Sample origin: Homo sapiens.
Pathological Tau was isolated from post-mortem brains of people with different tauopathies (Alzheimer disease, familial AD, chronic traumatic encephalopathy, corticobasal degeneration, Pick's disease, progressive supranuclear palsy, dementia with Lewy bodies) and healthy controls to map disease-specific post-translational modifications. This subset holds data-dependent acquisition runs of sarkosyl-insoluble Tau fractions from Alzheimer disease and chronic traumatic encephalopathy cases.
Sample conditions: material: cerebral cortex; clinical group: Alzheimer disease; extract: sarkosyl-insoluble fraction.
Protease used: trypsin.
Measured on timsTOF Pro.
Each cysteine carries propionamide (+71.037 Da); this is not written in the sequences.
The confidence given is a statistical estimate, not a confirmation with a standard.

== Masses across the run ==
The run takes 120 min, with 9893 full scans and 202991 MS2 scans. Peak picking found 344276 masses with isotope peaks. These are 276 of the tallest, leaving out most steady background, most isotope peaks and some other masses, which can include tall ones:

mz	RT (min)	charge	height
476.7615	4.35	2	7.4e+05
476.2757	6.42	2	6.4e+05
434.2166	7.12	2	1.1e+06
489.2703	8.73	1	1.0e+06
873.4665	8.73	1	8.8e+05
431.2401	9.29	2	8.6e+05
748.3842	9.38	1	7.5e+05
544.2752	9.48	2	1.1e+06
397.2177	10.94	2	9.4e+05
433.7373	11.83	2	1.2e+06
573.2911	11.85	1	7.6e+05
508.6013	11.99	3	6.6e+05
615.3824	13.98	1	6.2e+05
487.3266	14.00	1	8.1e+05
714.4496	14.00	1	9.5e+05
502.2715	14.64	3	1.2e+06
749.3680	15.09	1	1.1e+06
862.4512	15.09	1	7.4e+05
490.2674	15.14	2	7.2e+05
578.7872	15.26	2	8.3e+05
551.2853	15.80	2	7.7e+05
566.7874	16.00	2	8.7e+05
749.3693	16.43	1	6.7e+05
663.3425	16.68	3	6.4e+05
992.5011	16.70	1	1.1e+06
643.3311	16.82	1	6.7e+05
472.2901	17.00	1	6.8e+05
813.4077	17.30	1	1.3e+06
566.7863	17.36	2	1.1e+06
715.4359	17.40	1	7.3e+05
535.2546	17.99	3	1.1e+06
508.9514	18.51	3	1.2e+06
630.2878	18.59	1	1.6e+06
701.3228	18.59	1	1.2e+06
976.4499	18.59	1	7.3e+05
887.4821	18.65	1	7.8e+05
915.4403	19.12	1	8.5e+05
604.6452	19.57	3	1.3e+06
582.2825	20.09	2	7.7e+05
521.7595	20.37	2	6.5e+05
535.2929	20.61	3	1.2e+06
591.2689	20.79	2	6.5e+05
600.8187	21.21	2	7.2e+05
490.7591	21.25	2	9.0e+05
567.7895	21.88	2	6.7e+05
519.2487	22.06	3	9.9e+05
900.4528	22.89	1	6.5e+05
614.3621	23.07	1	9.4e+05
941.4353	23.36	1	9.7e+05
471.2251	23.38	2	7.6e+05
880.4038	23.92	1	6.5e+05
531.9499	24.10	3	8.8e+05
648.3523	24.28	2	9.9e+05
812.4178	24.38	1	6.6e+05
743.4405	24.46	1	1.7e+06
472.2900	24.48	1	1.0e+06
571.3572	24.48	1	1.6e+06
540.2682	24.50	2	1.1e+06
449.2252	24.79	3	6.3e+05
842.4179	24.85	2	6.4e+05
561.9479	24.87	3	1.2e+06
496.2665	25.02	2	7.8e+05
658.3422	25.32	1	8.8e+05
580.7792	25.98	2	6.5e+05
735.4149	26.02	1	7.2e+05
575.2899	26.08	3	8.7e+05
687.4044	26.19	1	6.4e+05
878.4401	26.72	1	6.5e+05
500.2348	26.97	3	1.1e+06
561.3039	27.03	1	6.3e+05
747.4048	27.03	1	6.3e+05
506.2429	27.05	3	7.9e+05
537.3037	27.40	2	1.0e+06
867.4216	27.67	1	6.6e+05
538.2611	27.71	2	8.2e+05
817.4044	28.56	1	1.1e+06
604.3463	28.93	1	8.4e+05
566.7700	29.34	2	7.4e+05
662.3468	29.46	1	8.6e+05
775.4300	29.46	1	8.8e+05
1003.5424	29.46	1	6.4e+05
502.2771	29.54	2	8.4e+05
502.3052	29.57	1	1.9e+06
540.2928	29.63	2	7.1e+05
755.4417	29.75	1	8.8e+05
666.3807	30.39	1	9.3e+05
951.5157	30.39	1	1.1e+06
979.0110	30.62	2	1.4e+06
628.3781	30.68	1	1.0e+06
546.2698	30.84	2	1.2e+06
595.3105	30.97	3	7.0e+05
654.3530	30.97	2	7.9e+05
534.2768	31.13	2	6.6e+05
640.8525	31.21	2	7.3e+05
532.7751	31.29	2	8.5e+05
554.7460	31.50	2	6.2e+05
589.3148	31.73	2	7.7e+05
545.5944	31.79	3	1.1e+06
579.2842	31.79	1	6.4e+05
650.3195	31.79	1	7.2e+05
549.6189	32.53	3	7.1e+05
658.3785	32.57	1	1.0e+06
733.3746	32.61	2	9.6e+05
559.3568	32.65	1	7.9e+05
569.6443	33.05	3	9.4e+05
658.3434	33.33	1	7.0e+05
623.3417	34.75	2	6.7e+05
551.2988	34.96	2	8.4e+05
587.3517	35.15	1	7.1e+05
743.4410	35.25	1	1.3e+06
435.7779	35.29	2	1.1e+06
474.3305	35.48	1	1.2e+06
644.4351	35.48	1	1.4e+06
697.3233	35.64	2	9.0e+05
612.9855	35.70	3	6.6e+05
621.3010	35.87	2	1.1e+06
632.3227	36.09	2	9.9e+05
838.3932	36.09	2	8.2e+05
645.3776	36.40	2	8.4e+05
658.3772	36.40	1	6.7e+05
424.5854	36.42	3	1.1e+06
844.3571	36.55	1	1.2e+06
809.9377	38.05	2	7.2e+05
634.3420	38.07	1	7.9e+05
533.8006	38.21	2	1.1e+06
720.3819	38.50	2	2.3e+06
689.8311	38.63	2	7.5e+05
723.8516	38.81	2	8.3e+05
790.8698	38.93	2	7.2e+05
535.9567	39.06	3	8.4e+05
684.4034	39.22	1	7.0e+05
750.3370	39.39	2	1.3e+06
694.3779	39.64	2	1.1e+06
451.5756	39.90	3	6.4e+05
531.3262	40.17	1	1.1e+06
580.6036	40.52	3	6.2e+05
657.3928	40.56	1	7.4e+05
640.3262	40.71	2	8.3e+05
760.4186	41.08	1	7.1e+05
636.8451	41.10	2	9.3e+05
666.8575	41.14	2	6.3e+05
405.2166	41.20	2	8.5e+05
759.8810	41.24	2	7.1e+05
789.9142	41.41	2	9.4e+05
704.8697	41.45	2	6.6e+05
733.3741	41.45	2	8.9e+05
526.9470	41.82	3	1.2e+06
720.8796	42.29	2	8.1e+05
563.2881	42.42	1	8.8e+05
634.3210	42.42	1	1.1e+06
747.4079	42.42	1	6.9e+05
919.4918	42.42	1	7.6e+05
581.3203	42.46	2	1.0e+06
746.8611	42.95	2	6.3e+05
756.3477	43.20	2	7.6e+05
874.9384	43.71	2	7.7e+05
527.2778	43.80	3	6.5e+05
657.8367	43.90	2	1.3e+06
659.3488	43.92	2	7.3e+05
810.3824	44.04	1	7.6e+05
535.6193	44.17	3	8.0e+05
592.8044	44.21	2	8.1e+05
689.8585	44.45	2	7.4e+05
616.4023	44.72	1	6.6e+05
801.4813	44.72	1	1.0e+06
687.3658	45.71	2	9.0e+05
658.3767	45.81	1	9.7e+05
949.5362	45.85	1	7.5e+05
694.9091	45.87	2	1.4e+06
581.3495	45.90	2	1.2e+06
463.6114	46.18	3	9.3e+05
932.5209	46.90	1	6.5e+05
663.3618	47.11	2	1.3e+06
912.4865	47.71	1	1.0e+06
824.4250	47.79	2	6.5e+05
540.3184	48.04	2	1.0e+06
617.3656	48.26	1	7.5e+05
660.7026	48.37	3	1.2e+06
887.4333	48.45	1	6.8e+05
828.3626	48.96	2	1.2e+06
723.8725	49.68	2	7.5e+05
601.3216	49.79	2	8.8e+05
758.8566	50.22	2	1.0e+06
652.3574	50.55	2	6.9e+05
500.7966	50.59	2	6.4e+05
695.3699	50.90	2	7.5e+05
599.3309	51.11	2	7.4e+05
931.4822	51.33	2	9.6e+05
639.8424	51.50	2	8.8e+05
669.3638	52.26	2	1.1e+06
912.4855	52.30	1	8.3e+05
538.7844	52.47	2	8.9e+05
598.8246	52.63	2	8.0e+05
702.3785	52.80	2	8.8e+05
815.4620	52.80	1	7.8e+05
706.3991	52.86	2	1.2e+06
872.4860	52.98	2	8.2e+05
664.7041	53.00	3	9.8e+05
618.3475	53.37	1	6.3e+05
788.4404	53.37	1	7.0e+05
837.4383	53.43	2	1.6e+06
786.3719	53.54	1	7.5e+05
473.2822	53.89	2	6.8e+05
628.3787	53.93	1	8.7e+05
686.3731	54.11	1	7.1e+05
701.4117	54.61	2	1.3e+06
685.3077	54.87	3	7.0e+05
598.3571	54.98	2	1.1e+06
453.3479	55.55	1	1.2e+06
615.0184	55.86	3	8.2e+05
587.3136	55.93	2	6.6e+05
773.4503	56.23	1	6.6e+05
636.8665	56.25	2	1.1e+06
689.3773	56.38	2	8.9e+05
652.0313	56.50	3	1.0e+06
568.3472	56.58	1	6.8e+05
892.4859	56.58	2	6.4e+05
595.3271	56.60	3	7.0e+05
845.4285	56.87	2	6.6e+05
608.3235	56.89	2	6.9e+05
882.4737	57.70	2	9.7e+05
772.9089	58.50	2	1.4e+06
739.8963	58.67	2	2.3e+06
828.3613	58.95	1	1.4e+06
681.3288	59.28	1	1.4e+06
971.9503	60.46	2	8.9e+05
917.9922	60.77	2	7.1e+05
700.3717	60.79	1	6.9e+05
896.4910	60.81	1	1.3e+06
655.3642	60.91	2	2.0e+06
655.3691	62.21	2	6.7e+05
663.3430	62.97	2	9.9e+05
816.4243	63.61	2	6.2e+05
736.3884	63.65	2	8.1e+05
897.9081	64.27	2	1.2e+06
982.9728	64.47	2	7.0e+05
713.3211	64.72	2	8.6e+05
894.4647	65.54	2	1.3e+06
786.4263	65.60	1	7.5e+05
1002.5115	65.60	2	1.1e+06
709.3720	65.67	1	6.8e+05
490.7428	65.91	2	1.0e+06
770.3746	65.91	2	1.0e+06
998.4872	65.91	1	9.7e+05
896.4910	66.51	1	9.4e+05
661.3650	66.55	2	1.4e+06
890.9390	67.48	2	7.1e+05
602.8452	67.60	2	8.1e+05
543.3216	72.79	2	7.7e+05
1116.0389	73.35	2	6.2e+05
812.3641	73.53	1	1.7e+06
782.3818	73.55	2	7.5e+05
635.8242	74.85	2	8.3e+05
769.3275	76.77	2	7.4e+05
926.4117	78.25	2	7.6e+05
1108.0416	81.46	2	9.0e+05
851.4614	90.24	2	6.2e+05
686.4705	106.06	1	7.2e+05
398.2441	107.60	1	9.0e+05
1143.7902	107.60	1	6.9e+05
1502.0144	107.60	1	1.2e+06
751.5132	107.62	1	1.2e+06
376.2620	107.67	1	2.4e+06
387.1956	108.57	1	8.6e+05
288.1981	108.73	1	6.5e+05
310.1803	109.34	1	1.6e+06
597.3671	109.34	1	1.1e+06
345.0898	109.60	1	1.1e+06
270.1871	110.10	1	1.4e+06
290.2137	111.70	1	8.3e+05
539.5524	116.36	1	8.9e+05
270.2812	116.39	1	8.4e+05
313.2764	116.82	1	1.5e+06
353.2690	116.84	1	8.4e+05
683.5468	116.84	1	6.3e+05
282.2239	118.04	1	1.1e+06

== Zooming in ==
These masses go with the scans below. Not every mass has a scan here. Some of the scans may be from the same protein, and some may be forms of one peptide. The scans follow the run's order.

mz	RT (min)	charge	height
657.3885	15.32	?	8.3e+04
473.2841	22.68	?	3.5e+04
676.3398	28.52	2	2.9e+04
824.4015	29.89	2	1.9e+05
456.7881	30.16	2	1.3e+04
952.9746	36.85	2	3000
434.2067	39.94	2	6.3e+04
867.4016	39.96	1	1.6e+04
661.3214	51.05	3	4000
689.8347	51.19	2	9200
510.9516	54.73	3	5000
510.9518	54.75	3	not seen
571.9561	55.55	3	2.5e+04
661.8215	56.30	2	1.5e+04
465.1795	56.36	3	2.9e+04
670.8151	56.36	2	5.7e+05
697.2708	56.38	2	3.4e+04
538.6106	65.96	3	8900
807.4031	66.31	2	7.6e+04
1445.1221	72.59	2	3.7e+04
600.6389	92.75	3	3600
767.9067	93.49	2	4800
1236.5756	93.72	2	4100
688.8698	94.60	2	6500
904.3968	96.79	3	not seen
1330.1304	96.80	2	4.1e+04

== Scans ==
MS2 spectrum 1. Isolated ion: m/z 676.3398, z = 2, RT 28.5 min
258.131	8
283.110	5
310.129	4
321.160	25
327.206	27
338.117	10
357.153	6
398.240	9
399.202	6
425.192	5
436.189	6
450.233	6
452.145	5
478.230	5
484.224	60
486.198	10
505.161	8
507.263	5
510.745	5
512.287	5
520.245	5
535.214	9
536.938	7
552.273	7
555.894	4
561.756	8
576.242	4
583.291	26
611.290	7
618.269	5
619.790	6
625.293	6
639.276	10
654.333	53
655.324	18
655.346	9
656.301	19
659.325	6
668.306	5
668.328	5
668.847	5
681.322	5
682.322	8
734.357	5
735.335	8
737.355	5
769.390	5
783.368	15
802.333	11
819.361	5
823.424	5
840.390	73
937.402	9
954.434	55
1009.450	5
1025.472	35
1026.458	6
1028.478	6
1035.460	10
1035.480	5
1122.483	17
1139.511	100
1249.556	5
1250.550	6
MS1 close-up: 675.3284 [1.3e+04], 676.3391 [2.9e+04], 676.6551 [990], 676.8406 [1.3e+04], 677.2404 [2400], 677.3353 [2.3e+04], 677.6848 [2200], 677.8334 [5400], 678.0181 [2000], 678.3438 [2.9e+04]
Candidate peptides: {"LVNANGEAVYCK": "99%"}
Source protein: Catalase (CAT, P04040)
Labelled peaks: y2 = 321.160 | y3 = 484.224 | y4 = 583.291 | y5 = 654.333 | y6 = 783.368 | y7 = 840.390 | y8 = 954.434 | y9 = 1025.472 | y10 = 1139.511 | y11²⁺ = 619.790 | b3 = 327.206 | b4 = 398.240 | b5 = 512.287 | b8 = 769.390 | y8-NH3 = 937.402 | y10-NH3 = 1122.483 | y10-NH3²⁺ = 561.756 | y11-NH3²⁺ = 611.290 | b6-NH3 = 552.273 | b7-NH3 = 681.322 | int(YC) = 338.117 | int(NANG) = 357.153 | int(VNAN) = 399.202

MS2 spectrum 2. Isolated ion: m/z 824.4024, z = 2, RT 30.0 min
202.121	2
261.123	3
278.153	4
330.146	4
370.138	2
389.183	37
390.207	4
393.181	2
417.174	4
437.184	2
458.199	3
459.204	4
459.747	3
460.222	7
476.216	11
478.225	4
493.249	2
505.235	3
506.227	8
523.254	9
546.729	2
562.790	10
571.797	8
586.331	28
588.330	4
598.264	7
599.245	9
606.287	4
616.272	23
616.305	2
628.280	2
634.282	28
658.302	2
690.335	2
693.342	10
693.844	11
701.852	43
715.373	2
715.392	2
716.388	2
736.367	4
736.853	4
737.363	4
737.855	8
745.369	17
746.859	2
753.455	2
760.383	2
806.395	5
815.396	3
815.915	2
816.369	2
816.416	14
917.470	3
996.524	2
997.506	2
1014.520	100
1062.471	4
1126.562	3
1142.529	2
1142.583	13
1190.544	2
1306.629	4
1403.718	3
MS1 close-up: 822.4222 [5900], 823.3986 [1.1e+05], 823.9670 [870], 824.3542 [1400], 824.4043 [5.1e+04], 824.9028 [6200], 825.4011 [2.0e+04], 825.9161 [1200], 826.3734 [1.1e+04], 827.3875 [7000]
Candidate peptides: {"ASSPYQPTTEPVSQR": "99%"}
Source protein: CKLF-like MARVEL transmembrane domain-containing protein 4 (CMTM4, Q8IZR5)
Labelled peaks: y3 = 390.207 | y5 = 586.331 | y6 = 715.373 | y7 = 816.416 | y8 = 917.470 | y9 = 1014.520 | y10 = 1142.583 | y10²⁺ = 571.797 | y12²⁺ = 701.852 | y13²⁺ = 745.369 | b5 = 506.227 | b6 = 634.282 | b10 = 1062.471 | y9-H2O = 996.524 | y9-NH3 = 997.506 | y10-H2O²⁺ = 562.790 | y12-NH3²⁺ = 693.342 | y13-H2O²⁺ = 736.367 | y13-NH3²⁺ = 736.853 | b6-H2O = 616.272 | a6 = 606.287 | prec-H2O²⁺ = 815.396 | int(PY) = 261.123 | int(PYQ) = 389.183 | int(SPYQ) = 476.216 | y12-NH3²⁺ 13C = 693.844

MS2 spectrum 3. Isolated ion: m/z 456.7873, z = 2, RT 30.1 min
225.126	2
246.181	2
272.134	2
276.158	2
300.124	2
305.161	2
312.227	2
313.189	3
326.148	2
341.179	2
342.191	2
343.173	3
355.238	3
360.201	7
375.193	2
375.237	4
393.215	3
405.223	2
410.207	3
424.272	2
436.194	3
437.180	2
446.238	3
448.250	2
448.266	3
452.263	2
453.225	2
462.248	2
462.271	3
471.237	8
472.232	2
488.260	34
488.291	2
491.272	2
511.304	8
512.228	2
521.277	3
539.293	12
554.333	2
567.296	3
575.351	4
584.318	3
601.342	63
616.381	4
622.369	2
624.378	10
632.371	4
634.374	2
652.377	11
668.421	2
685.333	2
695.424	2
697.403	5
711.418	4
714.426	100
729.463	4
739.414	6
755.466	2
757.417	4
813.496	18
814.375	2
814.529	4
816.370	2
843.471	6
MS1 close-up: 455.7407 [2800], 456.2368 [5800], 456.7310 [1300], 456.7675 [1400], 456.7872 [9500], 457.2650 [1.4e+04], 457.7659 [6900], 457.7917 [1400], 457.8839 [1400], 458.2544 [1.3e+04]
Candidate peptides: {"VVLLQANR": "99%"}
Source protein: Annexin A5 (ANXA5, P08758)
Labelled peaks: y3 = 360.201 | y4 = 488.260 | y5 = 601.342 | y6 = 714.426 | y7 = 813.496 | b3 = 312.227 | y2-NH3 = 272.134 | y3-H2O = 342.191 | y3-NH3 = 343.173 | y4-NH3 = 471.237 | y5-NH3 = 584.318 | y6-NH3 = 697.403 | int(LQA) = 313.189 | int(LLQ) = 355.238

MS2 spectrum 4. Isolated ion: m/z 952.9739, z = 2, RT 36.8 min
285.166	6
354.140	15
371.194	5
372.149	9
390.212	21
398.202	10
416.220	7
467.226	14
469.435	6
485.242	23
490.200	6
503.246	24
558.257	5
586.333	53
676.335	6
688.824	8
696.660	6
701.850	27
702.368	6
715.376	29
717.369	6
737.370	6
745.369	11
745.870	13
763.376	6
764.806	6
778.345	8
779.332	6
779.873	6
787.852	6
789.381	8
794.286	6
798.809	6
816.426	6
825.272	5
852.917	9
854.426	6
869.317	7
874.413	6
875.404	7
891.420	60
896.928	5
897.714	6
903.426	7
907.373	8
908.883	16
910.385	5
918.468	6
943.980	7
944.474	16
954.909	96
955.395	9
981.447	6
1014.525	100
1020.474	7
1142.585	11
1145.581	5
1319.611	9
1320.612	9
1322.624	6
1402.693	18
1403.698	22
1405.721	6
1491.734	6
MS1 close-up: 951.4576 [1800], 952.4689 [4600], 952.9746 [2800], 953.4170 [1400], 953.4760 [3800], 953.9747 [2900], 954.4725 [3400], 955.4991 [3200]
Relative to scan 2, this peptide measures about 257.14 Da heavier. Recurring here: scan 2's y3, y5, y6, y7, y9, y10, y12²⁺ and y13²⁺. Shifted by that mass: scan 2's b5 to 763.376 (b8 here), b6 to 891.420 (b9 here), b10 to 1319.611 (b13 here).
Candidate peptides: {"ISGASSPYQPTTEPVSQR": "99%"}
Source protein: CKLF-like MARVEL transmembrane domain-containing protein 4 (CMTM4, Q8IZR5)
Labelled peaks: y3 = 390.212 | y5 = 586.333 | y6 = 715.376 | y7 = 816.426 | y9 = 1014.525 | y10 = 1142.585 | y12 = 1402.693 | y12²⁺ = 701.850 | y13²⁺ = 745.369 | y16²⁺ = 852.917 | b5 = 416.220 | b6 = 503.246 | b8 = 763.376 | b9 = 891.420 | b13 = 1319.611 | y2-H2O = 285.166 | y14-H2O²⁺ = 779.873 | b5-H2O = 398.202 | b6-H2O = 485.242 | prec-H2O²⁺ = 943.980 | prec-NH3²⁺ = 944.474 | y13²⁺ 13C = 745.870 | b13 13C = 1320.612 | y12 13C = 1403.698

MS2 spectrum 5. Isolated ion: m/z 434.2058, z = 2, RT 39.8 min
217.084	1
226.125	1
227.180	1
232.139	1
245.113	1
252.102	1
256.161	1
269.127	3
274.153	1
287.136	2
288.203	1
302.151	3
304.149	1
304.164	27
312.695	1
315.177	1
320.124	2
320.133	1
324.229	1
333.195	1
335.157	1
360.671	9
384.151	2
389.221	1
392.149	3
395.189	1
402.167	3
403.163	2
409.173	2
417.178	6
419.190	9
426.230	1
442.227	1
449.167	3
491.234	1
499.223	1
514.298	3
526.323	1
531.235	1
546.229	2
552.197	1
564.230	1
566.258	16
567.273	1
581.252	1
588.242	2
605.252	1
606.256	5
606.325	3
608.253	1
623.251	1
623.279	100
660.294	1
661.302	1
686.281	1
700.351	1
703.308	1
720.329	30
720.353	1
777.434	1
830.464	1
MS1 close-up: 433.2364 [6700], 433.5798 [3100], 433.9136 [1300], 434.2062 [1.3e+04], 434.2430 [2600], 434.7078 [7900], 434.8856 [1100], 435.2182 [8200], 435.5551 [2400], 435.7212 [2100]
Candidate peptides: {"FPGFDER": "99%"}
Source protein: Annexin A5 (ANXA5, P08758)
Labelled peaks: y2 = 304.164 | y3 = 419.190 | y4 = 566.258 | y5 = 623.279 | y6 = 720.329 | y6²⁺ = 360.671 | b3 = 302.151 | y2-NH3 = 287.136 | y3-NH3 = 402.167 | y5-NH3 = 606.256 | y6-NH3 = 703.308 | b5-H2O = 546.229 | a3 = 274.153 | int(GFD) = 320.124 | int(FDE) = 392.149 | int(PGFD) = 417.178 | int(GFDE) = 449.167

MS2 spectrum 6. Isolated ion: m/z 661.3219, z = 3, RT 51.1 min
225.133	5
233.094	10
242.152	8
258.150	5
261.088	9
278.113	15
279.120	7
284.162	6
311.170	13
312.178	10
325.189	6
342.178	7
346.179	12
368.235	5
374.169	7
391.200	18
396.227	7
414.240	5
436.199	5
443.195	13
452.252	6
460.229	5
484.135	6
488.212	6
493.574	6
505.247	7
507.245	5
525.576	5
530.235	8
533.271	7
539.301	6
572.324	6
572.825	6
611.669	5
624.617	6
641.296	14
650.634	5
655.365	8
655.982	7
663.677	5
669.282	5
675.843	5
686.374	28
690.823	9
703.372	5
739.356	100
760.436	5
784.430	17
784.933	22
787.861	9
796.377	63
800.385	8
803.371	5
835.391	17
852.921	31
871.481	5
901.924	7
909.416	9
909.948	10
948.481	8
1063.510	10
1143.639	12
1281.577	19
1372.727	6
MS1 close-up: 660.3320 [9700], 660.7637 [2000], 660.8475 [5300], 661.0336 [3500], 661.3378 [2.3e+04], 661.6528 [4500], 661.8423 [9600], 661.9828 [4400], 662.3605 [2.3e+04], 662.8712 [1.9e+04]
Candidate peptides: {"YNINPVSMDICKQEEK": "99%"}
Source protein: Alpha-aminoadipic semialdehyde synthase, mitochondrial (AASS, Q9UDR5)
Labelled peaks: y6 = 835.391 | y7 = 948.481 | y8 = 1063.510 | y10 = 1281.577 | y10²⁺ = 641.296 | y11²⁺ = 690.823 | y12²⁺ = 739.356 | y13²⁺ = 796.377 | y14²⁺ = 852.921 | y15²⁺ = 909.948 | b2 = 278.113 | b3 = 391.200 | b4 = 505.247 | y2-H2O = 258.150 | y13-NH3²⁺ = 787.861 | b2-NH3 = 261.088 | b3-NH3 = 374.169 | b4-NH3 = 488.212 | b15-H2O²⁺ = 909.416 | int(PVS) = 284.162 | int(NPV) = 311.170 | int(INP) = 325.189 | int(NIN) = 342.178

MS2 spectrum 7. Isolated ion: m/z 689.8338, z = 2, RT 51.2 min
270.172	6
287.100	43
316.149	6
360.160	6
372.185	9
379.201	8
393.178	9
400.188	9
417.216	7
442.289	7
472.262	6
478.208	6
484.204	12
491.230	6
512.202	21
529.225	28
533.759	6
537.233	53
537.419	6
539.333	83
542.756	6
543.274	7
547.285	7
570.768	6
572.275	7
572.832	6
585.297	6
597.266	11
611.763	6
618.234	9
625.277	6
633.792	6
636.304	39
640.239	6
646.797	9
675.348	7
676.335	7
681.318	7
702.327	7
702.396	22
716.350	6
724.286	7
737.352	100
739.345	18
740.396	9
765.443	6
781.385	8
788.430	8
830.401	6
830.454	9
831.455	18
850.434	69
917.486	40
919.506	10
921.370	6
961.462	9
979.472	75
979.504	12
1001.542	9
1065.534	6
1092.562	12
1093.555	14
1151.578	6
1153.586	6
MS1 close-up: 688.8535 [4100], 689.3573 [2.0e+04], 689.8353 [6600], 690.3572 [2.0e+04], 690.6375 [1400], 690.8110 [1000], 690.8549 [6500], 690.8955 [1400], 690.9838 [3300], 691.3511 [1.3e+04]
Candidate peptides: {"DGNIEITVGSDMK": "99%"}
Source protein: Alpha-aminoadipic semialdehyde synthase, mitochondrial (AASS, Q9UDR5)
Labelled peaks: y3 = 393.178 | y5 = 537.233 | y6 = 636.304 | y7 = 737.352 | y8 = 850.434 | y9 = 979.472 | y10 = 1092.562 | b3 = 287.100 | b4 = 400.188 | b5 = 529.225 | y9-H2O = 961.462 | b5-NH3 = 512.202 | b6-NH3 = 625.277 | a4 = 372.185 | prec-NH3²⁺ = 681.318

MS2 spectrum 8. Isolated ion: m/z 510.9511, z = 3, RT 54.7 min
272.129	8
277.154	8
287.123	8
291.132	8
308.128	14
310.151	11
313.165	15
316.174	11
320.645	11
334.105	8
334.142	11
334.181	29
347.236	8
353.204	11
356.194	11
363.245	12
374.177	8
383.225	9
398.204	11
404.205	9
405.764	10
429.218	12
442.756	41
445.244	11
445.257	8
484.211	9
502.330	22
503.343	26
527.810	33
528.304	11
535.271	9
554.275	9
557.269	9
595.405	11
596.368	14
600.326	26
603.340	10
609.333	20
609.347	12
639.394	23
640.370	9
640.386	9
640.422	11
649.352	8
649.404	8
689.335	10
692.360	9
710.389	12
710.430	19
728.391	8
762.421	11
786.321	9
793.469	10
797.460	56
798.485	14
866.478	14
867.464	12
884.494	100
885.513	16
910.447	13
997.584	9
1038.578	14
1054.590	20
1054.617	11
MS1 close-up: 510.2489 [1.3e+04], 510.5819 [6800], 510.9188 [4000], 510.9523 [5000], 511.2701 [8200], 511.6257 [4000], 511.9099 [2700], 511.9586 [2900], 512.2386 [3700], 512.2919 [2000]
Candidate peptides: {"AEIYGISSAHTLLR": "99%"}
Source protein: Alpha-aminoadipic semialdehyde synthase, mitochondrial (AASS, Q9UDR5)
Labelled peaks: y4 = 502.330 | y5 = 639.394 | y6 = 710.430 | y7 = 797.460 | y8 = 884.494 | y8²⁺ = 442.756 | y9 = 997.584 | y10 = 1054.590 | y10²⁺ = 527.810 | y11²⁺ = 609.333 | y8-H2O = 866.478 | y8-NH3 = 867.464 | y11-H2O²⁺ = 600.326 | int(IY) = 277.154 | int(AHT) = 310.151

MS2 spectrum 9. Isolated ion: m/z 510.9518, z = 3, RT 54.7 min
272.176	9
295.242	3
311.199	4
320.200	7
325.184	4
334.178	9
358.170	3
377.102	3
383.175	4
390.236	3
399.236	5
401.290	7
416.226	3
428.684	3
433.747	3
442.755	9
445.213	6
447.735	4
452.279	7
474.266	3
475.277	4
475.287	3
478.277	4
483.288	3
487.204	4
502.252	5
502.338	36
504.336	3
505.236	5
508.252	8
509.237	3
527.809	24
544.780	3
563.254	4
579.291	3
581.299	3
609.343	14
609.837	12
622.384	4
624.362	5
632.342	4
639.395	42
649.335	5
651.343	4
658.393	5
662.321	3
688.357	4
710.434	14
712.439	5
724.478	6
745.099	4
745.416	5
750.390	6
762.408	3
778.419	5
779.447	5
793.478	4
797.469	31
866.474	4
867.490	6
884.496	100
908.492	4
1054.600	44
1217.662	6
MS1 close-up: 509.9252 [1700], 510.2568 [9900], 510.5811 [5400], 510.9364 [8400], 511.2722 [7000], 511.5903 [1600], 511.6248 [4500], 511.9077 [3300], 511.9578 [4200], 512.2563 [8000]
The same precursor as scan 8 and at about the same time. The peaks in common include scan 8's y5, y6, y7, y8, y8²⁺, y10, y10²⁺ and y11²⁺.
Candidate peptides: {"AEIYGISSAHTLLR": "99%"}
Source protein: Alpha-aminoadipic semialdehyde synthase, mitochondrial (AASS, Q9UDR5)
Labelled peaks: y3 = 401.290 | y4 = 502.338 | y5 = 639.395 | y5²⁺ = 320.200 | y6 = 710.434 | y7 = 797.469 | y7²⁺ = 399.236 | y8 = 884.496 | y8²⁺ = 442.755 | y10 = 1054.600 | y10²⁺ = 527.809 | y11 = 1217.662 | y11²⁺ = 609.343 | y5-H2O²⁺ = 311.199 | y7-H2O = 779.447 | y7-H2O²⁺ = 390.236 | y8-H2O = 866.474 | y8-H2O²⁺ = 433.747 | int(IYG) = 334.178

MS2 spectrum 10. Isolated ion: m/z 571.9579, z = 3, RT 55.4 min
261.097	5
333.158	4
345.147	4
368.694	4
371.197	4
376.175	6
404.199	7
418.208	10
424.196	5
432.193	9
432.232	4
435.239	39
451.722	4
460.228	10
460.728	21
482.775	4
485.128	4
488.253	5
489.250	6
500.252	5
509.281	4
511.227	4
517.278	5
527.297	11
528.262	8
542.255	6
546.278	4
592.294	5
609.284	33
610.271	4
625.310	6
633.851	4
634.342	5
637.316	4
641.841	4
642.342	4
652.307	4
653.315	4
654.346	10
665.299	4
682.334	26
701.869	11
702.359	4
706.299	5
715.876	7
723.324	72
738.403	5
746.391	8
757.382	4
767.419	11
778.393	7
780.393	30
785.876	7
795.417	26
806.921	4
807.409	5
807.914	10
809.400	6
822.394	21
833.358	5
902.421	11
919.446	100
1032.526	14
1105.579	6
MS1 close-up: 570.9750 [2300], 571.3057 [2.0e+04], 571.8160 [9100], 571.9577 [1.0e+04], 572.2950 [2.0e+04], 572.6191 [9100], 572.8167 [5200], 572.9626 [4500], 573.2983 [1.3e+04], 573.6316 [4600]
Candidate peptides: {"GPNYLHIPVNCPYR": "99%"}
Source protein: Catalase (CAT, P04040)
Labelled peaks: y3 = 435.239 | y4 = 609.284 | y5 = 723.324 | y6 = 822.394 | y7 = 919.446 | y7²⁺ = 460.228 | y8 = 1032.526 | y10²⁺ = 641.841 | y12²⁺ = 780.393 | b4 = 432.193 | b6 = 682.334 | b7 = 795.417 | b10 = 1105.579 | y3-NH3 = 418.208 | y5-NH3 = 706.299 | y7-NH3 = 902.421 | b6-NH3 = 665.299 | b6-NH3²⁺ = 333.158 | b7-NH3 = 778.393 | a7 = 767.419 | int(PNYL) = 488.253 | int(YLHI) = 527.297 | int(PNYLH) = 625.310 | y10²⁺ 13C = 642.342

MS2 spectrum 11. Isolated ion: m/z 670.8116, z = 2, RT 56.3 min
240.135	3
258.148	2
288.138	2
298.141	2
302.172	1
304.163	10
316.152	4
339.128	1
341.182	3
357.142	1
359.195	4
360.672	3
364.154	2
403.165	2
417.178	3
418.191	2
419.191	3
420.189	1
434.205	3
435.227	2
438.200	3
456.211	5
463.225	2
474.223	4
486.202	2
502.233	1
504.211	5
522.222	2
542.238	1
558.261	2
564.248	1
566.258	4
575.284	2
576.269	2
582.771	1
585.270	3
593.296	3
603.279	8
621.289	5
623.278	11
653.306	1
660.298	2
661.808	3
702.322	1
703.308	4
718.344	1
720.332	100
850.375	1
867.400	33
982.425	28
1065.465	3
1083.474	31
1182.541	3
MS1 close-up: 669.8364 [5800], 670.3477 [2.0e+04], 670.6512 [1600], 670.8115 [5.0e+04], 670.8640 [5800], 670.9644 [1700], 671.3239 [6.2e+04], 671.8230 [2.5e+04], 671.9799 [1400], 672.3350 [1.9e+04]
Against scan 5, this peptide measures about 473.21 Da heavier. Recurring here: scan 5's y2, y3, y4, y5, y6 and y6²⁺.
Candidate peptides: {"GTVTDFPGFDER": "99%"}
Source protein: Annexin A5 (ANXA5, P08758)
Labelled peaks: y2 = 304.163 | y3 = 419.191 | y4 = 566.258 | y5 = 623.278 | y6 = 720.332 | y6²⁺ = 360.672 | y7 = 867.400 | y7²⁺ = 434.205 | y8 = 982.425 | y9 = 1083.474 | y9²⁺ = 542.238 | y10 = 1182.541 | b3 = 258.148 | b4 = 359.195 | b5 = 474.223 | b6 = 621.289 | b7 = 718.344 | y6-H2O = 702.322 | y6-NH3 = 703.308 | y7-NH3 = 850.375 | y9-H2O = 1065.465 | y10-H2O²⁺ = 582.771 | b3-H2O = 240.135 | b4-H2O = 341.182 | b5-H2O = 456.211 | b6-H2O = 603.279 | a6 = 593.296 | prec-H2O²⁺ = 661.808 | int(VTD-H2O) = 298.141 | int(TVT) = 302.172 | int(VTD) = 316.152 | int(TDF) = 364.154 | int(DFPG) = 417.178

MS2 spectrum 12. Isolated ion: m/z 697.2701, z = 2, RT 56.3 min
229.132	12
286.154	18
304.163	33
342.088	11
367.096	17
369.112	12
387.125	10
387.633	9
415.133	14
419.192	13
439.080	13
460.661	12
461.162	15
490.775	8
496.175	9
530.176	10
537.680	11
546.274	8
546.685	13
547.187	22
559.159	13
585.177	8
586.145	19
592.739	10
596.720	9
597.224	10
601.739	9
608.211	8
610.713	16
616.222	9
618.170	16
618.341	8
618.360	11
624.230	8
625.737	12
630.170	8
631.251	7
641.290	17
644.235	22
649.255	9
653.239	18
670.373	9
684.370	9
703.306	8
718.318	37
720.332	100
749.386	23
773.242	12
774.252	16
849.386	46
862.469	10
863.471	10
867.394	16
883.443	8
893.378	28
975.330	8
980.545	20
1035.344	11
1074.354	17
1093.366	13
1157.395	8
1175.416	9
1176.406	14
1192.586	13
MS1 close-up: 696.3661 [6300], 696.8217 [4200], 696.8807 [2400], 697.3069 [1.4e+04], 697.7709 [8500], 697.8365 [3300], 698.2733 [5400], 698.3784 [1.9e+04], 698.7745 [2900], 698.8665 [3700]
Candidate peptides: {"GTVTDFPGFDER plus an iron(III) ion in place of three protons (+52.911 Da), site not determined": "40%", "something else": "60%"}
Source protein: Annexin A5 (ANXA5, P08758), if the peptide is right
Labelled peaks: y2 = 304.163 | y3 = 419.192 | y6 = 720.332 | y7 = 867.394 | y8 = 1035.344 | b9 = 975.330 | y2-H2O = 286.154 | y6-NH3 = 703.306 | y7-H2O = 849.386

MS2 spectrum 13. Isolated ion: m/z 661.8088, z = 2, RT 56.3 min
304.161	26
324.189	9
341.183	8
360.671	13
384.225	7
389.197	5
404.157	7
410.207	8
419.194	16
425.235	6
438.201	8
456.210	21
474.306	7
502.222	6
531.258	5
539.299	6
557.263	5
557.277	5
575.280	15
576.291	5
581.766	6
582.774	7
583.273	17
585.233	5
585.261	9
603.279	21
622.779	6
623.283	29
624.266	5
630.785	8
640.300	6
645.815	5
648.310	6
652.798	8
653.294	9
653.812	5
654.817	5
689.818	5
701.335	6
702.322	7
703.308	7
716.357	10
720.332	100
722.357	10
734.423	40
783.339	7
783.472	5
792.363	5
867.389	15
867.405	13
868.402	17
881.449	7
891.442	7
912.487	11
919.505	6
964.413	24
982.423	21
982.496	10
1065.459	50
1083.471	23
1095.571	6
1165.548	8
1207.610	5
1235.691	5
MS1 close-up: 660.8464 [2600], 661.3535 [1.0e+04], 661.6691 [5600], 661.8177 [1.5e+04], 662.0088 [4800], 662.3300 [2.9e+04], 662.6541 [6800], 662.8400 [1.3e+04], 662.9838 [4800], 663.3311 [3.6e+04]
Candidate peptides: {"GTVT(-h2o)DFPGFDER": "45%", "GTVTD(-h2o)FPGFDER": "25%", "GT(-h2o)VTDFPGFDER": "15%"}
Same sequence; the site is what is uncertain.
Source protein: Annexin A5 (ANXA5, P08758)
Labelled peaks for the leading candidate: y2 = 304.161 | y3 = 419.194 | y5 = 623.283 | y6 = 720.332 | y6²⁺ = 360.671 | y7 = 867.405 | y8 = 982.423 | y9 = 1065.459 | y10²⁺ = 582.774 | b4 = 341.183 | b5 = 456.210 | b6 = 603.279 | y6-H2O = 702.322 | y6-NH3 = 703.308 | y8-H2O = 964.413 | b5-H2O = 438.201 | b6-H2O = 585.261 | a6 = 575.280 | prec-H2O²⁺ = 652.798 | prec-NH3²⁺ = 653.294

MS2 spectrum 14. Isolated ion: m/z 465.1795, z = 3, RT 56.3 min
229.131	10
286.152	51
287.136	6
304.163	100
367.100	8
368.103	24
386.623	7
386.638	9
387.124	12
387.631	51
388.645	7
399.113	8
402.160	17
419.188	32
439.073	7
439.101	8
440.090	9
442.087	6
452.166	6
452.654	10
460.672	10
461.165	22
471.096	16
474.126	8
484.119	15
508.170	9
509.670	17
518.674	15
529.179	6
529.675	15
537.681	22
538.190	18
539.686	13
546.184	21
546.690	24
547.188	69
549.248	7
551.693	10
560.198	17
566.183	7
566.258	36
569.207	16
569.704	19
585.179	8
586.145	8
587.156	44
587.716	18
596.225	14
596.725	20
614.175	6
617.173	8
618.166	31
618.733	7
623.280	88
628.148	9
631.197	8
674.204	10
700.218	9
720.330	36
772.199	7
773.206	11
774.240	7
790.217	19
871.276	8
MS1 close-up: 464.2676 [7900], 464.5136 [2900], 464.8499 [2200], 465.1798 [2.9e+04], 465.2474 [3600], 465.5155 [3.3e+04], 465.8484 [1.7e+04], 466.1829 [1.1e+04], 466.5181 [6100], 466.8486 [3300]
Candidate peptides: {"GTVTDFPGFDER with an iron(III) ion in place of three protons (+52.911 Da) (unlocalised)": "40%", "something else": "60%"}
Source protein: Annexin A5 (ANXA5, P08758), if the peptide is right
Labelled peaks: y2 = 304.163 | y3 = 419.188 | y4 = 566.258 | y5 = 623.280 | y6 = 720.330 | b6 = 674.204 | y2-H2O = 286.152 | y2-NH3 = 287.136 | y3-NH3 = 402.160

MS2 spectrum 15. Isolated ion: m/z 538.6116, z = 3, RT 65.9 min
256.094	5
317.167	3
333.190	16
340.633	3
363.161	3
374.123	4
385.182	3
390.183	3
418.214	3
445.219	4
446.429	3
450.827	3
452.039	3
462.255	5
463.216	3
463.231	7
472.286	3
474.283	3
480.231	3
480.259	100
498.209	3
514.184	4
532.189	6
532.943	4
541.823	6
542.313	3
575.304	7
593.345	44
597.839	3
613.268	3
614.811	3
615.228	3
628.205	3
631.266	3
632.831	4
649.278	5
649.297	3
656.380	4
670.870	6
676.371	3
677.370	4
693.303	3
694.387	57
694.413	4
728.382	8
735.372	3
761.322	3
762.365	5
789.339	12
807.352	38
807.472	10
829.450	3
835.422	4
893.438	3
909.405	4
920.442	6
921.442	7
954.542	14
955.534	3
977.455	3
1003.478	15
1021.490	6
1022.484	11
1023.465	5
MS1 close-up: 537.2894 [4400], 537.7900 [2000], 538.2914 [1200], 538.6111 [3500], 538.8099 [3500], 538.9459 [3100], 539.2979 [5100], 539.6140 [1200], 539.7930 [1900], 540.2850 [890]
Candidate peptides: {"GTDEEKFITIFGTR": "99%"}
Source protein: Annexin A5 (ANXA5, P08758)
Labelled peaks: y3 = 333.190 | y4 = 480.259 | y5 = 593.345 | y6 = 694.387 | y7 = 807.472 | y8 = 954.542 | y9²⁺ = 541.823 | y11²⁺ = 670.870 | y12²⁺ = 728.382 | b5 = 532.189 | b7 = 807.352 | b8 = 920.442 | b9 = 1021.490 | y4-H2O = 462.255 | y4-NH3 = 463.231 | y6-H2O = 676.371 | y6-NH3 = 677.370 | y10-NH3²⁺ = 597.839 | b3-H2O = 256.094 | b5-H2O = 514.184 | b7-H2O = 789.339 | b9-H2O = 1003.478 | prec-NH3³⁺ = 532.943 | int(DEE) = 374.123 | b8 13C = 921.442

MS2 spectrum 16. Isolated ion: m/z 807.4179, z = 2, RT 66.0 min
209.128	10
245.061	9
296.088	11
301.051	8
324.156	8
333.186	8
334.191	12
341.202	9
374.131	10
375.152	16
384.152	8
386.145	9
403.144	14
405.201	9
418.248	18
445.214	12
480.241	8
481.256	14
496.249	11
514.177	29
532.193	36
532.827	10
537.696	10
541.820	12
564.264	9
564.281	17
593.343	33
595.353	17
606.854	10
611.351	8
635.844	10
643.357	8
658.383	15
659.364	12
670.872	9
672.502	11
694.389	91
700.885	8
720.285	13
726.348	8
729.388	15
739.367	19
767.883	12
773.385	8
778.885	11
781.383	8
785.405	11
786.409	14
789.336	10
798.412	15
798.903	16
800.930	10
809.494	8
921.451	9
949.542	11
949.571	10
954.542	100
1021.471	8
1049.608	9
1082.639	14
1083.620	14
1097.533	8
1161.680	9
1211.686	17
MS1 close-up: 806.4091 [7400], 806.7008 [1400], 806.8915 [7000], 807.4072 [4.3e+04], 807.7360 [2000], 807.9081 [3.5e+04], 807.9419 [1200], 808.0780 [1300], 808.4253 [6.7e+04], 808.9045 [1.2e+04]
Same neutral mass as scan 15, in a different charge state and at about the same time. Shared peaks include that scan's b5, b9, y3, y5, y6, y8, y9²⁺ and y11²⁺.
Candidate peptides: {"GTDEEKFITIFGTR": "99%"}
Source protein: Annexin A5 (ANXA5, P08758)
Labelled peaks: y3 = 333.186 | y5 = 593.343 | y6 = 694.389 | y8 = 954.542 | y9 = 1082.639 | y9²⁺ = 541.820 | y10 = 1211.686 | y11²⁺ = 670.872 | b4 = 403.144 | b5 = 532.193 | b9 = 1021.471 | y9-H2O²⁺ = 532.827 | b5-H2O = 514.177 | b7-H2O = 789.336 | a4 = 375.152 | prec-H2O²⁺ = 798.412 | prec-NH3²⁺ = 798.903

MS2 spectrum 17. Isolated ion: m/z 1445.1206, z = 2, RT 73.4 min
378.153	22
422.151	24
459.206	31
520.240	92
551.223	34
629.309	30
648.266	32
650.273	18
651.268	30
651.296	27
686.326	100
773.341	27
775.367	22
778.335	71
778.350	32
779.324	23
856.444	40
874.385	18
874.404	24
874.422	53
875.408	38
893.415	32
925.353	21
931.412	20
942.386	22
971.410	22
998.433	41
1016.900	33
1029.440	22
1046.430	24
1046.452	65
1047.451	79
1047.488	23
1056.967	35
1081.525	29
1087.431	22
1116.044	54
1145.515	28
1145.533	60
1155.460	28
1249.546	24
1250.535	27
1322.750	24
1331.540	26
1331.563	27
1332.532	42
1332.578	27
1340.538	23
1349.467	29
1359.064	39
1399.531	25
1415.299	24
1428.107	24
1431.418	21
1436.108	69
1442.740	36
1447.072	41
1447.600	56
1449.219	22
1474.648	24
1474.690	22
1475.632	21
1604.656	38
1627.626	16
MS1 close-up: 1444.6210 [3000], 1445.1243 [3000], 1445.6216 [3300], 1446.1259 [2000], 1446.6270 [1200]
Candidate peptides: {"Q(deam)VYEEEYGSSLEDDVVGDTSGYYQR": "40%", "QVYEEEYGSSLEDDVVGDTSGYYQR isolated at M+1": "10%", "something else": "50%"}
Either deamidation, or the instrument picked a heavier isotope.
Source protein: Annexin A5 (ANXA5, P08758), if the peptide is right
Labelled peaks for the leading candidate: y4 = 629.309 | y5 = 686.326 | y7 = 874.404 | y9 = 1046.452 | y10 = 1145.515 | y13 = 1474.648 | y22²⁺ = 1249.546 | b5 = 650.273 | b6 = 779.324 | b7 = 942.386 | y8-H2O = 971.410 | y9-NH3 = 1029.440 | y16-H2O²⁺ = 893.415 | y19-NH3²⁺ = 1047.451 | b7-NH3 = 925.353 | b10-H2O = 1155.460 | b14-H2O = 1627.626 | prec-H2O²⁺ = 1436.108

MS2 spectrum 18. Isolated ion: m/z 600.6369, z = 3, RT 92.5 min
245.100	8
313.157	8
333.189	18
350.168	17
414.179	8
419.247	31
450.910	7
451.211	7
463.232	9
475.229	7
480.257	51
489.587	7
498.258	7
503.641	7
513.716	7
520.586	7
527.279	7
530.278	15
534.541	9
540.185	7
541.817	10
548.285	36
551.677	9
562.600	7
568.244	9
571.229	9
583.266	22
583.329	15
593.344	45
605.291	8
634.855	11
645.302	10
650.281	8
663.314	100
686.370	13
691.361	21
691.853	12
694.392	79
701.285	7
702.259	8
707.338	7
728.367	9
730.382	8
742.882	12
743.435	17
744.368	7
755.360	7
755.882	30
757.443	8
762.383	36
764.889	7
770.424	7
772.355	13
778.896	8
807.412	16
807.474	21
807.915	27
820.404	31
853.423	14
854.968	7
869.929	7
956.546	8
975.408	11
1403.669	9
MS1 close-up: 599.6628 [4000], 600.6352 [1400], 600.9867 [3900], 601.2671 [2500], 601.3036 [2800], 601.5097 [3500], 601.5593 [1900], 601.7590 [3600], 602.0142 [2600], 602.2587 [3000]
Against scan 16, the neutral mass is about 186.07 Da heavier. Shared peaks include that scan's y3, y5, y6 and y9²⁺.
Candidate peptides: {"WGTDEEKFITIFGTR": "99%"}
Source protein: Annexin A5 (ANXA5, P08758)
Labelled peaks: y3 = 333.189 | y4 = 480.257 | y5 = 593.344 | y6 = 694.392 | y7 = 807.474 | y9²⁺ = 541.817 | y12²⁺ = 728.367 | y13²⁺ = 778.896 | y14²⁺ = 807.412 | y4-NH3 = 463.232 | b8-H2O = 975.408 | y14²⁺ 13C = 807.915

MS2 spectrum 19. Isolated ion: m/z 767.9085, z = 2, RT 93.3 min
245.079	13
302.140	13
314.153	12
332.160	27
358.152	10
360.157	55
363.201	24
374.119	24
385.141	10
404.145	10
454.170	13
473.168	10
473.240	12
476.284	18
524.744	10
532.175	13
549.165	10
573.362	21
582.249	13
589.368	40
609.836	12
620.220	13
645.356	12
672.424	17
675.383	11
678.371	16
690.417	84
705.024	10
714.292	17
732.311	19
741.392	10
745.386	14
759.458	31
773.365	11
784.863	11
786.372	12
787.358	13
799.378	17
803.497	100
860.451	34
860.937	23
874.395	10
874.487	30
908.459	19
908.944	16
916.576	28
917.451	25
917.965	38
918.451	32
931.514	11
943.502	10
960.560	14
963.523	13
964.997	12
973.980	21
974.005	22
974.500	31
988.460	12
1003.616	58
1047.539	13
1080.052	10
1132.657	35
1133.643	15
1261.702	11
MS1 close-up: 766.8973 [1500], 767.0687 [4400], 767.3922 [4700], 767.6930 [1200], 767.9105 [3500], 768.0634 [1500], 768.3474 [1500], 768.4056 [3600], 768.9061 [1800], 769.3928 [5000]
Candidate peptides: {"GTDEESILTLLTSR": "99%"}
Source protein: Annexin A5 (ANXA5, P08758)
Labelled peaks: y3 = 363.201 | y4 = 476.284 | y5 = 589.368 | y6 = 690.417 | y7 = 803.497 | y8 = 916.576 | y9 = 1003.616 | y10 = 1132.657 | y11 = 1261.702 | b7 = 732.311 | b4-H2O = 385.141 | b7-H2O = 714.292 | int(DEE) = 374.119

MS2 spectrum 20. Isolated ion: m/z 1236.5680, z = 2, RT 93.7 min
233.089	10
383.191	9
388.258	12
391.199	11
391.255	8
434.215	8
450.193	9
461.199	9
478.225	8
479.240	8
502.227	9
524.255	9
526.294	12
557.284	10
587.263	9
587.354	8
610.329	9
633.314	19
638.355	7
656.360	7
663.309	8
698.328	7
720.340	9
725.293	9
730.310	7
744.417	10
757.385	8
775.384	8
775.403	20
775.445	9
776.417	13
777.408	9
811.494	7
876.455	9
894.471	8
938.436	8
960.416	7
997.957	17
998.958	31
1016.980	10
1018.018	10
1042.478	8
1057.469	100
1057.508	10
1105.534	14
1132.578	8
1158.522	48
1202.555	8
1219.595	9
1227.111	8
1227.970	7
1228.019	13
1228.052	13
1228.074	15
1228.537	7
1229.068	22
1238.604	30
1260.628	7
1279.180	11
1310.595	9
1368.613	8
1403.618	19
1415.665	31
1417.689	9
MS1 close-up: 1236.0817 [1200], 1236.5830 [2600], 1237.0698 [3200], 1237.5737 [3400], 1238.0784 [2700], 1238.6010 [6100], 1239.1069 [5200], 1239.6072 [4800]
Candidate peptides: {"YNLSPSIFFCATPPDDGNLCR": "90%"}
Source protein: Sorbitol dehydrogenase (SORD, Q00796)
Labelled peaks: y5 = 633.314 | y8 = 960.416 | y9 = 1057.469 | y10 = 1158.522 | y12 = 1403.618 | y17²⁺ = 997.957 | b3 = 391.199 | b4 = 478.225 | b7 = 775.403 | b12 = 1415.665 | b4-NH3 = 461.199 | b7-H2O = 757.385 | prec-NH3²⁺ = 1228.052

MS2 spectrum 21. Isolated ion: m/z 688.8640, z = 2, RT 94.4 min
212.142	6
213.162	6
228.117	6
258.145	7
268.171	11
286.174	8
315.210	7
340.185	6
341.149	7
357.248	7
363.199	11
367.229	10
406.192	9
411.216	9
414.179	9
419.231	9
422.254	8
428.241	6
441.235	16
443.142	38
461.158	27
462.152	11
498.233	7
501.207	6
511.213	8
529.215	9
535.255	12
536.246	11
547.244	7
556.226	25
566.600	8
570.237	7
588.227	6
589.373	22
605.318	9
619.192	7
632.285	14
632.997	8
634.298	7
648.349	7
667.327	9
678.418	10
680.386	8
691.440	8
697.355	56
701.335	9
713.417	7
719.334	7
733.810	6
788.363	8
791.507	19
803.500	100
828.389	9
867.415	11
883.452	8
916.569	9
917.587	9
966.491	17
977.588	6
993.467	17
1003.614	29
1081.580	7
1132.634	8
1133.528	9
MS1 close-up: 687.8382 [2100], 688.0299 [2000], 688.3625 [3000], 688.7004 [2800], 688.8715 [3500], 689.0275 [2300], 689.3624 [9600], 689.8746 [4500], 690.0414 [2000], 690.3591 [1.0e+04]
Compared with scan 19, this peptide measures about 158.09 Da lighter. Recurring here: scan 19's y3, y5, y7, y8 and y9.
Candidate peptides: {"DEESILTLLTSR": "70%", "something else": "30%"}
Source protein: Annexin A5 (ANXA5, P08758), if the peptide is right
Labelled peaks: y3 = 363.199 | y5 = 589.373 | y7 = 803.500 | y8 = 916.569 | y9 = 1003.614 | b4 = 461.158 | b7 = 788.363 | b4-H2O = 443.142 | b5-H2O = 556.226 | b8-H2O = 883.452

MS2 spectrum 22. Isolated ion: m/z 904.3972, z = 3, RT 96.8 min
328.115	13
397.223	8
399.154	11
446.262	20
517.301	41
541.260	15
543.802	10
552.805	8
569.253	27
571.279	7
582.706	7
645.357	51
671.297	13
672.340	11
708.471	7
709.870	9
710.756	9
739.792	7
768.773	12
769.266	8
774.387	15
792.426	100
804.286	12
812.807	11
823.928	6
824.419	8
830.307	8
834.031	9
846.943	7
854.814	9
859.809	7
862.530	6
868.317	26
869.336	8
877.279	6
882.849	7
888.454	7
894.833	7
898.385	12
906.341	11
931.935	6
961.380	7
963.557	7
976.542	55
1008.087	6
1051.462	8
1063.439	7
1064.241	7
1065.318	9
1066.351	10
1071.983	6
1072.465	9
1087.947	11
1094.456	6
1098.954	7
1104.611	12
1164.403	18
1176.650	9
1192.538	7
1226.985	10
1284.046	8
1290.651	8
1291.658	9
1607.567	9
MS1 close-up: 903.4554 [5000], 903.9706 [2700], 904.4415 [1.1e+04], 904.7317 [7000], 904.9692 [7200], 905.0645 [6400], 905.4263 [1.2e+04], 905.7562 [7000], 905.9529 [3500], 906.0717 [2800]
Candidate peptides: {"DPDAGIDEAQVEQDAQALFQAGELK with an iron(III) ion in place of three protons (+52.911 Da) (unlocalised)": "90%"}
Source protein: Annexin A5 (ANXA5, P08758)
Labelled peaks: y4 = 446.262 | y5 = 517.301 | y6 = 645.357 | y7 = 792.426 | y9 = 976.542 | y10 = 1104.611 | y10²⁺ = 552.805 | y12 = 1290.651 | y13²⁺ = 709.870 | y14²⁺ = 774.387 | y15²⁺ = 823.928 | y22²⁺ = 1192.538 | b3 = 328.115 | b4 = 399.154 | b6 = 569.253 | b10 = 1065.318 | b11 = 1164.403 | b15 = 1607.567 | y10-H2O²⁺ = 543.802 | y19-NH3²⁺ = 1063.439 | a6 = 541.260 | prec-H2O³⁺ = 898.385 | y12 13C = 1291.658

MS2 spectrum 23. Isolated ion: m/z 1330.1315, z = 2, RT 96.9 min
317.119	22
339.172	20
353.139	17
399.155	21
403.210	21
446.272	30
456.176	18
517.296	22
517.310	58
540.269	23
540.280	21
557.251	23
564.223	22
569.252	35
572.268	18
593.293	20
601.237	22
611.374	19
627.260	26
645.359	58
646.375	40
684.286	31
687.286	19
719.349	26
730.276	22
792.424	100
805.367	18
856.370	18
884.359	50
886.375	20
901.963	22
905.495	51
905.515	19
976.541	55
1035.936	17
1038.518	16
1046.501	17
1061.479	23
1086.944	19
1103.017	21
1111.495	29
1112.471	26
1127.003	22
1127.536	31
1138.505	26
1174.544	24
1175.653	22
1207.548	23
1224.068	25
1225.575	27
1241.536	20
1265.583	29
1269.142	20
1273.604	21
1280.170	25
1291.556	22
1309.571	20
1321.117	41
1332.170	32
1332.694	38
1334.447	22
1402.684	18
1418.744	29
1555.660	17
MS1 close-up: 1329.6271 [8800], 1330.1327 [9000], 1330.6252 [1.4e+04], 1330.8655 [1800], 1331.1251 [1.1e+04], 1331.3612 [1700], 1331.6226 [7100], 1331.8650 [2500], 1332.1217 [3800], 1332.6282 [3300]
Candidate peptides: {"DPDAGIDEAQVEQDAQALFQAGELK isolated at M+1": "70%", "DPDAGIDEAQ(deam)VEQDAQALFQAGELK": "15%", "something else": "15%"}
Either deamidation, or the instrument picked a heavier isotope.
Source protein: Annexin A5 (ANXA5, P08758)
Labelled peaks for the leading candidate: y5 = 517.296 | y6 = 645.359 | y7 = 792.424 | y8 = 905.515 | y9 = 976.541 | y11 = 1175.653 | y13 = 1418.744 | b4 = 399.155 | b5 = 456.176 | b6 = 569.252 | b7 = 684.286 | b9 = 884.359 | b11 = 1111.495 | a9 = 856.370 | prec-NH3²⁺ = 1321.117

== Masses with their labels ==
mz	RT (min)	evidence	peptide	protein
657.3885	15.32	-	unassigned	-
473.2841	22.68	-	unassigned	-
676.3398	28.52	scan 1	LVNANGEAVYCK	CAT
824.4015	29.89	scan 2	ASSPYQPTTEPVSQR	CMTM4
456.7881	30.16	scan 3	VVLLQANR	ANXA5
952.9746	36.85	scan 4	ISGASSPYQPTTEPVSQR	CMTM4
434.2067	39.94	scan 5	FPGFDER	ANXA5
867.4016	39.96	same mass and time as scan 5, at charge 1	FPGFDER	ANXA5
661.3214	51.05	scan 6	YNINPVSMDICKQEEK	AASS
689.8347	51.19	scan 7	DGNIEITVGSDMK	AASS
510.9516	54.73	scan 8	AEIYGISSAHTLLR	AASS
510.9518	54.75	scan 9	AEIYGISSAHTLLR	AASS
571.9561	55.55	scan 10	GPNYLHIPVNCPYR	CAT
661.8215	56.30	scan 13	GTVT(-h2o)DFPGFDER (site uncertain)	ANXA5
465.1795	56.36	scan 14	GTVTDFPGFDER with an iron(III) ion in place of three protons (+52.911 Da) (unlocalised) (only a guess)	ANXA5, if the peptide is right
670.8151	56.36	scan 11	GTVTDFPGFDER	ANXA5
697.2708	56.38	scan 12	GTVTDFPGFDER and an iron(III) ion in place of three protons (+52.911 Da), position not fixed by the fragments (only a guess)	ANXA5, if the peptide is right
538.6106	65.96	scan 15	GTDEEKFITIFGTR	ANXA5
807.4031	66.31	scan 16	GTDEEKFITIFGTR	ANXA5
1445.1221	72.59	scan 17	Q(deam)VYEEEYGSSLEDDVVGDTSGYYQR (only a guess)	ANXA5, if the peptide is right
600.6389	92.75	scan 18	WGTDEEKFITIFGTR	ANXA5
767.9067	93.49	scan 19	GTDEESILTLLTSR	ANXA5
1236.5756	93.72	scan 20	YNLSPSIFFCATPPDDGNLCR	SORD
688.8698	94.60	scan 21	DEESILTLLTSR (uncertain)	ANXA5, if the peptide is right
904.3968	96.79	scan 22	DPDAGIDEAQVEQDAQALFQAGELK plus an iron(III) ion in place of three protons (+52.911 Da), site not determined	ANXA5
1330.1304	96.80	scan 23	DPDAGIDEAQVEQDAQALFQAGELK isolated at M+1 (uncertain)	ANXA5

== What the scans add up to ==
- Scans 1 and 10: 2 peptides of Catalase (CAT, P04040). These scans cover residues 222-233 and 367-380 of its 527 residues.
- Scans 2 and 4: 2 peptides of CKLF-like MARVEL transmembrane domain-containing protein 4 (CMTM4, Q8IZR5). These scans cover residues 20-37 of its 234 residues.
- Scans 3, 5, 11, 13, 15, 16, 18, 19, 22 and 23: 7 peptides of Annexin A5 (ANXA5, P08758). These scans cover residues 7-18, 32-45 and 154-201 of its 320 residues. Scans 12, 14, 17 and 21 may belong here too.
- Scans 6, 7, 8 and 9: 3 peptides of Alpha-aminoadipic semialdehyde synthase, mitochondrial (AASS, Q9UDR5). These scans cover residues 502-514, 524-539 and 709-722 of its 926 residues.